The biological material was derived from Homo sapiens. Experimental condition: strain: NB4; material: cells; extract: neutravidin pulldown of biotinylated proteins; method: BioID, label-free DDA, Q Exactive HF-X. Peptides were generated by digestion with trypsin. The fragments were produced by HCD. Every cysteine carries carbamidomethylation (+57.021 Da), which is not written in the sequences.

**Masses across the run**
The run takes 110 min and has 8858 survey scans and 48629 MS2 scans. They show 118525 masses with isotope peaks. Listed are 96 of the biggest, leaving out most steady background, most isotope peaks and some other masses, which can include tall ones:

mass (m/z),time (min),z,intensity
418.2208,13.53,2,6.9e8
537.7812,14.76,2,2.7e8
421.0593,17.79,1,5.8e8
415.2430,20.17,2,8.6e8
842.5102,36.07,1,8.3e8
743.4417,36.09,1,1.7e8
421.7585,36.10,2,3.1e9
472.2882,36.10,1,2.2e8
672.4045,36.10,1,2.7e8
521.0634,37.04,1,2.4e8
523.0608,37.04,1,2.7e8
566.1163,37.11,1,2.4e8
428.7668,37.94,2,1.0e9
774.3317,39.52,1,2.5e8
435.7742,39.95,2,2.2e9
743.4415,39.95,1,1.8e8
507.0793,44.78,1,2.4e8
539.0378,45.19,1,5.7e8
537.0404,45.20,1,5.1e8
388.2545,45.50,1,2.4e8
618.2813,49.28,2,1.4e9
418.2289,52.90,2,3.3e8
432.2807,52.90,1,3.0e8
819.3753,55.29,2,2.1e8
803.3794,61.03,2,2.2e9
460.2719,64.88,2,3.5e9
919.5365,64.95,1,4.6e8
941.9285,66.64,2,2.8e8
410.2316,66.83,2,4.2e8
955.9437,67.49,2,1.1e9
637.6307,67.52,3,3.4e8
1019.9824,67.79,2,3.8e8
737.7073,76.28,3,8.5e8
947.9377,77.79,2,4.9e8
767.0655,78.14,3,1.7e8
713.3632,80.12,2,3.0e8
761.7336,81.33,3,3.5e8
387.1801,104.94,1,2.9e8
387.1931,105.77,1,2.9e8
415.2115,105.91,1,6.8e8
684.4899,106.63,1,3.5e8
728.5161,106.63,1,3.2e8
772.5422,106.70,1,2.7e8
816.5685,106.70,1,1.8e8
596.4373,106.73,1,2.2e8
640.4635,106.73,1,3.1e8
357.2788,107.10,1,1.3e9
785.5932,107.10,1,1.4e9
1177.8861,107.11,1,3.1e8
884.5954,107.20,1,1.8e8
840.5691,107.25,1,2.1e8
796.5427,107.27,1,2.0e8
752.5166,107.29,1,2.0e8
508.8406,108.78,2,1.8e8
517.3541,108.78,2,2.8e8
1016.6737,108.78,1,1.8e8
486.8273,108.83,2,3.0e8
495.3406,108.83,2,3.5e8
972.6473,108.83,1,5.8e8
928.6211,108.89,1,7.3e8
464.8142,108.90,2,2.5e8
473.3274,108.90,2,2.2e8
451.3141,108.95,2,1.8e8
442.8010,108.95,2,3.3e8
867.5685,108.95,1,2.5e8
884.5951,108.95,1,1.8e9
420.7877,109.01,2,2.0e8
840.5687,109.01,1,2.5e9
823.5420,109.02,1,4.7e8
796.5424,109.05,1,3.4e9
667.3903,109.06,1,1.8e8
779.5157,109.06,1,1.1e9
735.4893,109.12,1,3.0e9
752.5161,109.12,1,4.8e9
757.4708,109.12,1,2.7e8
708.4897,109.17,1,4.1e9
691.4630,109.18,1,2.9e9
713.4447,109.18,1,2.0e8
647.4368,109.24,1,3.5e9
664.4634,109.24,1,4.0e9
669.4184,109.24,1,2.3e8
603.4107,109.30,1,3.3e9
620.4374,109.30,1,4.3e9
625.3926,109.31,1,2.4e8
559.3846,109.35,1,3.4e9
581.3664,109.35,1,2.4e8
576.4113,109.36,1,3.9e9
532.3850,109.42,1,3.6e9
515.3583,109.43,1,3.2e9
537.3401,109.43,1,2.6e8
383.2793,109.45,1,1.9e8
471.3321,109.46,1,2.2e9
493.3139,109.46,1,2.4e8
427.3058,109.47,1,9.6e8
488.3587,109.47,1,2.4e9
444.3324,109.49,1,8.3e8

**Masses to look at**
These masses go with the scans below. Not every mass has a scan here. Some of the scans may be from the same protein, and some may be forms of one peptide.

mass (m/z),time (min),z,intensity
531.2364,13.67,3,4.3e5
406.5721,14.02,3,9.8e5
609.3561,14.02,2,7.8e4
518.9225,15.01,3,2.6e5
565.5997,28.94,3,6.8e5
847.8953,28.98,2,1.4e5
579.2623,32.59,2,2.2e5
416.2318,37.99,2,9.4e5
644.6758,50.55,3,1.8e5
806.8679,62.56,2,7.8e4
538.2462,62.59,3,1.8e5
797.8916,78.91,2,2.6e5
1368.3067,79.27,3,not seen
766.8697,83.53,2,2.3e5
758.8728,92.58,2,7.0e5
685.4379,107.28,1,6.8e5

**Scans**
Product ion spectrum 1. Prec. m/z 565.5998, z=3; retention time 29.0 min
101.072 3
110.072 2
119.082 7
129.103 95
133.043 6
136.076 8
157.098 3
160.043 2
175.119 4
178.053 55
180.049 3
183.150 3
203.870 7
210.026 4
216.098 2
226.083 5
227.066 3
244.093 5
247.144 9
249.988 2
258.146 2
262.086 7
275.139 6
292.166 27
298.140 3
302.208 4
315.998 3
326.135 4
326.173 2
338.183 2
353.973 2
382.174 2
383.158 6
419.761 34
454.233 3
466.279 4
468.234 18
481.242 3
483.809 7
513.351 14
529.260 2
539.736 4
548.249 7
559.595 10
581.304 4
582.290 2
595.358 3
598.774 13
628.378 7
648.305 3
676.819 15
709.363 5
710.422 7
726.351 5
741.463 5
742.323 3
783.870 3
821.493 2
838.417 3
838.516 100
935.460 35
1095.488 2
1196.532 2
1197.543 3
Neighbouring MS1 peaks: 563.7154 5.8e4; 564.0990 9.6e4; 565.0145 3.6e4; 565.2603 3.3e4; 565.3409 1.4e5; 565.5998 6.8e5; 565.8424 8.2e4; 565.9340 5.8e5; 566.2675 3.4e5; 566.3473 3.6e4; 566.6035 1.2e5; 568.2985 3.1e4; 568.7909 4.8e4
Peak labels: 175.119: y1 +R, 338.183: y2 +Y, 466.279: y3 +K, 581.304: y4 +D, 709.363: y5 +Q, 935.460: y7 +PE, 468.234: y7++, 1095.488: y8 +C, 548.249: y8++, 1196.532: y9 +T, 598.774: y9++, 648.305: y10++ +V, 676.819: y11++ +G, 726.351: y12++ +V, 783.870: y13++ +D, 244.093: b2 +QD, 539.736: y8-NH3++, 226.083: b2-H2O, 227.066: b2-NH3, 326.135: b3-NH3, 382.174: b4-H2O, 383.158: b4-NH3, 481.242: b5-H2O, 582.290: b6-H2O, 742.323: b7-H2O, 101.072: a1, 216.098: a2, 559.595: parent-H2O+++, 258.146: internal GVT, 133.043: C(cam) immonium, 136.076: Y immonium, 1197.543: y9 iso1
Rank 1: QDVGVTCPEQDKYR
Confidence: high, 99%
Other candidates: none found
Source protein: Myeloperoxidase (MPO, P05164)

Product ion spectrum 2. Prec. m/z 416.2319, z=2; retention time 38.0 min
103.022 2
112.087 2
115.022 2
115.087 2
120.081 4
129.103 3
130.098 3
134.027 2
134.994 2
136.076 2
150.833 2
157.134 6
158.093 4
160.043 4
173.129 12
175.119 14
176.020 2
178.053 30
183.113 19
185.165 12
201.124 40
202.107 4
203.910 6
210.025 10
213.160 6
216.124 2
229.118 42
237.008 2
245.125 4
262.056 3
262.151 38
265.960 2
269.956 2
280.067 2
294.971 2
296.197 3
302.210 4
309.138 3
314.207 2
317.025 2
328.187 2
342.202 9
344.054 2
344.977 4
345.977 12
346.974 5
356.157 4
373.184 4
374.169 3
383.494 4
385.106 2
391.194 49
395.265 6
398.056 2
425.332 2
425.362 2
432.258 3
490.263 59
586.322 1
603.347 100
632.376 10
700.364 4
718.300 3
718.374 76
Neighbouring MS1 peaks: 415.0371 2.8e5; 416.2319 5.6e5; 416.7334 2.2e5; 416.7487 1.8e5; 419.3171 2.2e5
Peak labels: 175.119: y1 +R, 262.151: y2 +S, 391.194: y3 +E, 490.263: y4 +V, 603.347: y5 +L, 718.374: y6 +D, 229.118: b2 +LD, 342.202: b3 +L, 158.093: y1-NH3, 245.125: y2-NH3, 373.184: y3-H2O, 374.169: y3-NH3, 586.322: y5-NH3, 700.364: y6-H2O, 201.124: a2, 314.207: a3, 185.165: internal LV-CO, 213.160: internal LV, 328.187: internal DLV, 112.087: R-NH3 immonium
Rank 1: LDLVESR
Confidence: high, 99%
Other candidates: none found
Source protein: Homeobox protein unc-4 homolog (UNCX, A6NJT0)

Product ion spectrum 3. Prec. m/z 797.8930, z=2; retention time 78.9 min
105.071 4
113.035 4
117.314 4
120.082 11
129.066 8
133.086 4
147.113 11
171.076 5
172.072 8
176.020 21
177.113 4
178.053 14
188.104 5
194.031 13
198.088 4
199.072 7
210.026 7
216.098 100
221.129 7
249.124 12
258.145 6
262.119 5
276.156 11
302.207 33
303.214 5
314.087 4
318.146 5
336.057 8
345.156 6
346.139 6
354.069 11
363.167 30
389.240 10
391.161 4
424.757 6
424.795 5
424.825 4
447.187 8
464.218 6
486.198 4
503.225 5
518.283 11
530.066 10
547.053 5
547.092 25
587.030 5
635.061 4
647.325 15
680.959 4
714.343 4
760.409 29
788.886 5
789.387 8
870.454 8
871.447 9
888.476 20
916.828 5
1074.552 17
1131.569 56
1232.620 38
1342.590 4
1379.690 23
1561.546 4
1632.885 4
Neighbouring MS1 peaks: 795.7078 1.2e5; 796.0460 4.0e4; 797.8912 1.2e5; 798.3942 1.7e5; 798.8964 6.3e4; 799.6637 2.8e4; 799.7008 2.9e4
Peak labels: 147.113: y1 +K, 276.156: y2 +E, 389.240: y3 +L, 518.283: y4 +E, 647.325: y5 +E, 760.409: y6 +L, 888.476: y7 +Q, 1074.552: y8 +W, 1131.569: y9 +G, 1232.620: y10 +T, 1379.690: y11 +F, 216.098: b2 +TN, 363.167: b3 +F, 464.218: b4 +T, 258.145: y2-H2O, 870.454: y7-H2O, 871.447: y7-NH3, 198.088: b2-H2O, 199.072: b2-NH3, 345.156: b3-H2O, 346.139: b3-NH3, 447.187: b4-NH3, 503.225: b5-H2O, 188.104: a2, 788.886: parent-H2O++, 221.129: internal FT-CO, 249.124: internal FT, 262.119: internal NF, 120.082: F immonium, 789.387: parent-H2O++ iso1
Rank 1: TNFTGWQLEELEK
Confidence: high, 99%
Other candidates: none found
Source protein: Homeobox protein unc-4 homolog (UNCX, A6NJT0)

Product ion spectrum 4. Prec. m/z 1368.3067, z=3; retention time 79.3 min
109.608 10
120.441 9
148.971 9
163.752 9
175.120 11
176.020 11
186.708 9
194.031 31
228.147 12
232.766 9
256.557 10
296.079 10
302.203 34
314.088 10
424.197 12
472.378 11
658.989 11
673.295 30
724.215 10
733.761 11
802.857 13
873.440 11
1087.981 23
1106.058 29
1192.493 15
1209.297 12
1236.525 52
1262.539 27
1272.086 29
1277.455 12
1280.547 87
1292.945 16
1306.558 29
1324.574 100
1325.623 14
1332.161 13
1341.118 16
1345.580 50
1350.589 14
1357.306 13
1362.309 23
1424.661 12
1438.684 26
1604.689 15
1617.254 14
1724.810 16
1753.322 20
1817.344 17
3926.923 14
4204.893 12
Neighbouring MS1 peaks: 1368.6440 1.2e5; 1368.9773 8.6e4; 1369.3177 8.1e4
Peak labels: 175.120: y1 +R, 1345.580: y10, 673.295: y10++, 1604.689: y13 +TSA, 802.857: y13++, 1087.981: y19++, 1272.086: y23++, 1438.684: y26++ +PVH, 424.197: y3-NH3, 1362.309: parent-H2O+++
Rank 1: EVGGQGAGNTGGLEPVHPASLPDSSLATSAPLCCTLCHER
Confidence: low, 60%
Other candidates: none found
Source protein: Interferon regulatory factor 2-binding protein 2 (IRF2BP2, Q7Z5L9), if the peptide is right

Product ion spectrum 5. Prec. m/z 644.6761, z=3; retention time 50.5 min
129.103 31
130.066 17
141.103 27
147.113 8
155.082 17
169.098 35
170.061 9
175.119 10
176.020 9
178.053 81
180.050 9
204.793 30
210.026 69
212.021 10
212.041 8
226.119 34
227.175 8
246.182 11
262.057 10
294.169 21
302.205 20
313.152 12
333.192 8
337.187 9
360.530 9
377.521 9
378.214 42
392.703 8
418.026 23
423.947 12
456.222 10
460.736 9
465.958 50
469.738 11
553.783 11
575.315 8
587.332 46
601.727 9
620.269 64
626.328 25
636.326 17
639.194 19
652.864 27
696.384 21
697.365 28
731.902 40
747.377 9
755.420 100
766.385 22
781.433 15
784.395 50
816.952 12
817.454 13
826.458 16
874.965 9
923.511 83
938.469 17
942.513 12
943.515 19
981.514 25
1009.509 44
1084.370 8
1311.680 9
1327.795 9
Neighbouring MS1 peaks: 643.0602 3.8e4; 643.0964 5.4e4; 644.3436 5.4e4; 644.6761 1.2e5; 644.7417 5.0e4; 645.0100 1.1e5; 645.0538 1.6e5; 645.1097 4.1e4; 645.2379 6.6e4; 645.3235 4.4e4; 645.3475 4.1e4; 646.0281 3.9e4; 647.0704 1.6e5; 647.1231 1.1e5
Peak labels: 175.119: y1 +R, 587.332: y5, 294.169: y5++, 755.420: y7 +PA, 378.214: y7++, 826.458: y8 +A, 923.511: y9 +P, 456.222: b4, 626.328: b6 +AV, 697.365: b7 +A, 784.395: b8 +S, 392.703: b8++, 938.469: b10 +PG, 469.738: b10++, 1009.509: b11 +A, 553.783: b12++ +P, 766.385: b8-H2O, 460.736: b10-H2O++, 981.514: a11, 226.119: internal PGA, 313.152: internal ASPG, 337.187: internal APAP
Rank 1: RSPDAVASPGAPAPAPAPFR
Confidence: high, 99%
Other candidates: none found
Source protein: Homeobox protein unc-4 homolog (UNCX, A6NJT0)

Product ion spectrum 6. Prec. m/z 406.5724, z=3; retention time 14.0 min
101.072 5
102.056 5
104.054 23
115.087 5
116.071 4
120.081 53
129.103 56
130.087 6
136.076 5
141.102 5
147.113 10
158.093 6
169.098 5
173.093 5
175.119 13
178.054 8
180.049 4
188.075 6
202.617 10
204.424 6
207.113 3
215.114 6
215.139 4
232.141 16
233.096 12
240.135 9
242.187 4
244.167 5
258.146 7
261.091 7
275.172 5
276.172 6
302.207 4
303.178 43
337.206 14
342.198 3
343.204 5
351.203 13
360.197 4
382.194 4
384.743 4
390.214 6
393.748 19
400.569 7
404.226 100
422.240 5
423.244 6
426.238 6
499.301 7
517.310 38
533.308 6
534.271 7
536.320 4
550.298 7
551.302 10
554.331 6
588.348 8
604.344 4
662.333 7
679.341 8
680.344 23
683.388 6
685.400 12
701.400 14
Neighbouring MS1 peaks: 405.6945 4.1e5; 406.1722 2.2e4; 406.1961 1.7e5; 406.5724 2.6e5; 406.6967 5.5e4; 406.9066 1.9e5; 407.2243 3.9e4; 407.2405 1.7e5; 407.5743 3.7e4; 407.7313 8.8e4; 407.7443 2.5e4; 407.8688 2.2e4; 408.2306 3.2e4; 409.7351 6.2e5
Peak labels: 175.119: y1 +R, 232.141: y2 +G, 303.178: y3 +A, 404.226: y4 +T, 202.617: y4++, 517.310: y5 +L, 588.348: y6 +A, 685.400: y7 +P, 343.204: y7++, 276.172: b2 +FK, 533.308: b4 +KE, 701.400: b6 +PA, 351.203: b6++, 158.093: y1-NH3, 215.114: y2-NH3, 499.301: y5-H2O, 683.388: b6-H2O, 342.198: b6-H2O++, 400.569: parent-H2O+++, 141.102: internal PA-CO, 169.098: internal PA, 173.093: internal TA, 215.139: internal LT, 240.135: internal KE-H2O, 258.146: internal KE, 426.238: internal KEPA, 102.056: E immonium, 120.081: F immonium
Rank 1: FKKEPALTAGR
Confidence: high, 98%
Other candidates: none found
Source protein: Interferon regulatory factor 2-binding protein 2 (IRF2BP2, Q7Z5L9)

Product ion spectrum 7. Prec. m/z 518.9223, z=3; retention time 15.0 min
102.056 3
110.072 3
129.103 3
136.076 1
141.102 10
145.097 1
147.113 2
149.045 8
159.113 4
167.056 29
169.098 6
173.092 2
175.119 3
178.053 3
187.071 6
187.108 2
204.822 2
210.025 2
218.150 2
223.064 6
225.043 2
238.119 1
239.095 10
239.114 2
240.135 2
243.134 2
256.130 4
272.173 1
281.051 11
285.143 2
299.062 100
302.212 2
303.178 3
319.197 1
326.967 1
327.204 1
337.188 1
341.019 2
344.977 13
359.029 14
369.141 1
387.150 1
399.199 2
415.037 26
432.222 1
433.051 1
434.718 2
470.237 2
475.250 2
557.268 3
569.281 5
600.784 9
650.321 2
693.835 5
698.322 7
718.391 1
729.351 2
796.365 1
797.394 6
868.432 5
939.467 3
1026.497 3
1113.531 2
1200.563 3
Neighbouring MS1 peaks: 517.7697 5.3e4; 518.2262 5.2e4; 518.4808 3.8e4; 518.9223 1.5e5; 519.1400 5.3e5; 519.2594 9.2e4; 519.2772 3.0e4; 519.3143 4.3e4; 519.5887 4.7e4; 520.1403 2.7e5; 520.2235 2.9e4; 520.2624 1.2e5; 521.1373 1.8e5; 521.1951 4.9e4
Peak labels: 175.119: y1 +R, 303.178: y2 +Q, 432.222: y3 +E, 569.281: y4 +H, 285.143: y4++, 698.322: y5 +E, 797.394: y6 +V, 399.199: y6++, 868.432: y7 +A, 434.718: y7++, 939.467: y8 +A, 470.237: y8++, 1026.497: y9 +S, 1113.531: y10 +S, 557.268: y10++, 1200.563: y11 +S, 600.784: y11++, 650.321: y12++ +V, 693.835: y13++ +S, 729.351: y14++ +A, 169.098: b2 +PA, 256.130: b3 +S, 238.119: b3-H2O, 337.188: b4-H2O, 141.102: a2, 102.056: E immonium, 110.072: H immonium
Rank 1: PASVSSSAAVEHEQR
Confidence: high, 99%
Other candidates: none found
Source protein: Interferon regulatory factor 2-binding protein 2 (IRF2BP2, Q7Z5L9)

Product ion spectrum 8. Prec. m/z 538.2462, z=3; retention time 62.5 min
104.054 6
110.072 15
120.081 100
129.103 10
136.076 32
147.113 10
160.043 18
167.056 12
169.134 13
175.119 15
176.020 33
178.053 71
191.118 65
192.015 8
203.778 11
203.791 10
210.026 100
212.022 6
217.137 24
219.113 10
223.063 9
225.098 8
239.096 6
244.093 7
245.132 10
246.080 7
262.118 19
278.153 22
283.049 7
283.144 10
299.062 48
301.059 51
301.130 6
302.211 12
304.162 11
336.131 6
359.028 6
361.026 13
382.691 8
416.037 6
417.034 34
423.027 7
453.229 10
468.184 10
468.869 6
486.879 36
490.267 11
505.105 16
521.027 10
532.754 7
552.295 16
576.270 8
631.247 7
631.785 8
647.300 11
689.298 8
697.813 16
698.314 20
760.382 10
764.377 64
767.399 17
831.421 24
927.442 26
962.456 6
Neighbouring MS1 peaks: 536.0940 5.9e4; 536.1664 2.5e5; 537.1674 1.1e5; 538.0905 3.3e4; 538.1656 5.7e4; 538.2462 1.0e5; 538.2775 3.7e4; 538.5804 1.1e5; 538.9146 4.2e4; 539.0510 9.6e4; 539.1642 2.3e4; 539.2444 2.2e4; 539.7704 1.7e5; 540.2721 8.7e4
Peak labels: 175.119: y1 +R, 453.229: y3 +FM, 552.295: y4 +V, 764.377: y6 +PD, 382.691: y6++, 927.442: y7 +Y, 532.754: y8++ +H, 576.270: y9++ +S, 697.813: y11++ +NE, 219.113: b2 +AF, 631.785: y10-H2O++, 689.298: y11-NH3++, 191.118: a2, 468.184: internal NESH, 104.054: M immonium, 110.072: H immonium, 120.081: F immonium, 136.076: Y immonium, 698.314: y11++ iso1
Rank 1: AFNESHYPDVFMR
Confidence: high, 99%
Other candidates: none found
Source protein: Homeobox protein unc-4 homolog (UNCX, A6NJT0)

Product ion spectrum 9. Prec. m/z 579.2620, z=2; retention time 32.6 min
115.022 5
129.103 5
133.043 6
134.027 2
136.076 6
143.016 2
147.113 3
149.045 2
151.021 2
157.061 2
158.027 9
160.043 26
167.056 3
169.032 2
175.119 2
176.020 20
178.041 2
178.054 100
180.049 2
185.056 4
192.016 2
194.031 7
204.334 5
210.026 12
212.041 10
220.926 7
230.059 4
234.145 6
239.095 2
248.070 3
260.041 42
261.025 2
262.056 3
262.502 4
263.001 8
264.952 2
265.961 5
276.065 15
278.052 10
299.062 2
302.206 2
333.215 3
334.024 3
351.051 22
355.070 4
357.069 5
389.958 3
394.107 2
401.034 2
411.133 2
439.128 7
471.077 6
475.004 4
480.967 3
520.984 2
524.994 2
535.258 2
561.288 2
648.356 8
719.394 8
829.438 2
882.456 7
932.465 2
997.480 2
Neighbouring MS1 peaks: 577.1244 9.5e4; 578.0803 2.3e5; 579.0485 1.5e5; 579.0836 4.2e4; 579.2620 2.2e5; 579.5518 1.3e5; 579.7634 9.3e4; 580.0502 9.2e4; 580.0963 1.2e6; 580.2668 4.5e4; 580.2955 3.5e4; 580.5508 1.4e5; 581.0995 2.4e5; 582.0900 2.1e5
Peak labels: 147.113: y1 +K, 234.145: y2 +S, 333.215: y3 +V, 648.356: y6 +SVE, 719.394: y7 +A, 882.456: y8 +Y, 997.480: y9 +D, 276.065: b2 +CD, 439.128: b3 +Y, 129.103: y1-H2O, 133.043: a1, 248.070: a2, 411.133: a3, 136.076: Y immonium
Rank 1: CDYASVEVSK
Confidence: high, 99%
Other candidates: none found
Source protein: Transcriptional repressor CTCF (CTCF, P49711)

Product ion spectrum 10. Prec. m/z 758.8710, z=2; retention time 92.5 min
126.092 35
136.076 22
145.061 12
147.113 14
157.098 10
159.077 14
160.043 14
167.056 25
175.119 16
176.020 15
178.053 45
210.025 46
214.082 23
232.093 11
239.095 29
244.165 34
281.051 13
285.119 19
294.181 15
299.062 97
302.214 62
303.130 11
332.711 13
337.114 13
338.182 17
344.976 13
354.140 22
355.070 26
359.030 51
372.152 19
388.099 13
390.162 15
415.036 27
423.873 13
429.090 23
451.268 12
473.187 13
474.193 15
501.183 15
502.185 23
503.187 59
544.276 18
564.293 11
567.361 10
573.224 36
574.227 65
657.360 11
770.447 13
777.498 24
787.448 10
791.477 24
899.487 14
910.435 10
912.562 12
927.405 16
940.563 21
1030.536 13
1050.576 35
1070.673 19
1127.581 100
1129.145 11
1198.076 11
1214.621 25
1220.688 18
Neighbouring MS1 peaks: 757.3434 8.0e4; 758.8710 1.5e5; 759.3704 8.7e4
Peak labels: 147.113: y1 +K, 294.181: y2 +F, 544.276: y4 +SY, 657.360: y5 +L, 770.447: y6 +L, 899.487: y7 +E, 1030.536: y8 +M, 1127.581: y9 +P, 564.293: y9++, 1214.621: y10 +S, 145.061: b2 +SG, 232.093: b3 +S, 303.130: b4 +A, 390.162: b5 +S, 214.082: b3-H2O, 285.119: b4-H2O, 372.152: b5-H2O, 136.076: Y immonium
Rank 1: SGSASPMELLSYFK
Confidence: high, 99%
Other candidates: none found
Source protein: Myeloperoxidase (MPO, P05164)

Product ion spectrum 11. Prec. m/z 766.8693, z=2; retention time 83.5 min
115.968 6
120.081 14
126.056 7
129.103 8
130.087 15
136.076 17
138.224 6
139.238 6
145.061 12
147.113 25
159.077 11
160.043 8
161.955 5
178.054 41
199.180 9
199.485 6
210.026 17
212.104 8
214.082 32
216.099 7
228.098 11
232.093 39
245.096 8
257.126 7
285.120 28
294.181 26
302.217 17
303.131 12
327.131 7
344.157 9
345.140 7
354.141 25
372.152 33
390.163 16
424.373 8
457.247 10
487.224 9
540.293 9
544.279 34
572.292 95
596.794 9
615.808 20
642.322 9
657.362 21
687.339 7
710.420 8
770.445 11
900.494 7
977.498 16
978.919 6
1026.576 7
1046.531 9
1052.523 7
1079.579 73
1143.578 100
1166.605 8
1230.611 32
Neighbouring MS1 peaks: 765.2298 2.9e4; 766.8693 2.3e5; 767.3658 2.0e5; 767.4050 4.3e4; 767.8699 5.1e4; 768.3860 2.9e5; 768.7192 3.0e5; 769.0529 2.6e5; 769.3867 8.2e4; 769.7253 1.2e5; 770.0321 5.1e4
Against scan 10, this peptide measures about 16.00 Da heavier. Shared peaks include that scan's b3, b4, b5, y1, y2, y4, y5 and y6. Shifted by that mass, divided by the ion's charge: scan 10's y8 to 1046.531, y9 to 1143.578, y9++ to 572.292, y10 to 1230.611.
Peak labels: 147.113: y1 +K, 294.181: y2 +F, 457.247: y3 +Y, 544.279: y4 +S, 657.362: y5 +L, 770.445: y6 +L, 1046.531: y8 +M[+15.9949]E, 1143.578: y9 +P, 572.292: y9++, 1230.611: y10 +S, 615.808: y10++, 145.061: b2 +SG, 232.093: b3 +S, 303.131: b4 +A, 390.163: b5 +S, 129.103: y1-H2O, 130.087: y1-NH3, 1079.579: y9-CH4SO, 540.293: y9-CH4SO++, 1166.605: y10-CH4SO, 642.322: y11-H2O++, 214.082: b3-H2O, 285.120: b4-H2O, 372.152: b5-H2O, 159.077: internal SA, 216.099: internal GSA, 245.096: internal PM[+15.9949], 487.224: internal PM[+15.9949]EL, 687.339: internal PM[+15.9949]ELLS, 120.081: F immonium, 136.076: Y immonium
Rank 1: SGSASPM[+15.9949]ELLSYFK
Confidence: high, 99%
Other candidates: none found
Source protein: Myeloperoxidase (MPO, P05164)

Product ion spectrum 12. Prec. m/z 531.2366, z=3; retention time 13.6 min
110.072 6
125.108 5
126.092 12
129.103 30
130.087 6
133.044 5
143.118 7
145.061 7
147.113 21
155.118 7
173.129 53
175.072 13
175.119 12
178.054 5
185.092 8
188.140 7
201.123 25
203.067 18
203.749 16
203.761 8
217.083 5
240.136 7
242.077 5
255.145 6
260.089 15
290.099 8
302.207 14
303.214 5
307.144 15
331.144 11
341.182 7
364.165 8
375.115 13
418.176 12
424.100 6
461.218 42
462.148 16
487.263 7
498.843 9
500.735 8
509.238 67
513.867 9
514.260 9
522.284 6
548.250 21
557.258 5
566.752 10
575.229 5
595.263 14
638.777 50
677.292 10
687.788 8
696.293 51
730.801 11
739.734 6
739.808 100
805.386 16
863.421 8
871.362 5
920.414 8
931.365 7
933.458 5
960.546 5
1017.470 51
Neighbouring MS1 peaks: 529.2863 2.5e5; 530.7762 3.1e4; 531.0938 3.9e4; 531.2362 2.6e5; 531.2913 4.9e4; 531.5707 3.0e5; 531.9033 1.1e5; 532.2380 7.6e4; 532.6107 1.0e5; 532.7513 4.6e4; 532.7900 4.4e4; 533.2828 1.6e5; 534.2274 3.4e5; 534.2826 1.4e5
Peak labels: 147.113: y1 +K, 307.144: y2 +C, 364.165: y3 +G, 461.218: y4 +P, 548.250: y5 +S, 677.292: y6 +E, 805.386: y7 +K, 920.414: y8 +D, 1017.470: y9 +P, 509.238: y9++, 566.752: y10++ +D, 595.263: y11++ +G, 638.777: y12++ +S, 696.293: y13++ +D, 739.808: y14++ +S, 201.123: b2 +LS, 575.229: b6, 129.103: y1-H2O, 130.087: y1-NH3, 730.801: y14-H2O++, 173.129: a2, 145.061: internal SG, 175.072: internal SD-CO, 185.092: internal SP, 203.067: internal SD, 217.083: internal ES, 242.077: internal DSG-H2O, 260.089: internal DSG, 290.099: internal SDS, 341.182: internal PDK, 375.115: internal DSGD, 557.258: internal PDKES, 133.044: C(cam) immonium
Rank 1: LSDSGDPDKESPGCK
Confidence: high, 99%
Other candidates: none found
Source protein: Homeobox protein unc-4 homolog (UNCX, A6NJT0)

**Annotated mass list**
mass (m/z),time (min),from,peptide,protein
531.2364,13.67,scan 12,LSDSGDPDKESPGCK,UNCX
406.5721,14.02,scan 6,FKKEPALTAGR,IRF2BP2
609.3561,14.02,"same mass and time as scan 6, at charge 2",FKKEPALTAGR,IRF2BP2
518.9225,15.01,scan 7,PASVSSSAAVEHEQR,IRF2BP2
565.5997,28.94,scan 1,QDVGVTCPEQDKYR,MPO
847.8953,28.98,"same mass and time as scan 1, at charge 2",QDVGVTCPEQDKYR,MPO
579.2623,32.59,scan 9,CDYASVEVSK,CTCF
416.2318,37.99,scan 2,LDLVESR,UNCX
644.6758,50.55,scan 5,RSPDAVASPGAPAPAPAPFR,UNCX
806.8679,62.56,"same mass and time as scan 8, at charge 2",AFNESHYPDVFMR,UNCX
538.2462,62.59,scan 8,AFNESHYPDVFMR,UNCX
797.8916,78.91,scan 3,TNFTGWQLEELEK,UNCX
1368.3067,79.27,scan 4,EVGGQGAGNTGGLEPVHPASLPDSSLATSAPLCCTLCHER (uncertain),"IRF2BP2, if the peptide is right"
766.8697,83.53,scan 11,SGSASPM[+15.9949]ELLSYFK,MPO
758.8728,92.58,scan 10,SGSASPMELLSYFK,MPO
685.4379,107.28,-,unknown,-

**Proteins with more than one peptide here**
- Scans 1, 10 and 11: 2 peptides of Myeloperoxidase (MPO, P05164). These scans cover residues 90-103 and 161-174 of its 745 residues.
- Scans 2, 3, 5, 8 and 12: 5 peptides of Homeobox protein unc-4 homolog (UNCX, A6NJT0). These scans cover residues 90-104, 110-135, 142-148 and 442-461 of its 531 residues.
- Scans 6 and 7: 2 peptides of Interferon regulatory factor 2-binding protein 2 (IRF2BP2, Q7Z5L9). These scans cover residues 238-252 and 325-335 of its 587 residues. Scan 4 may belong here too.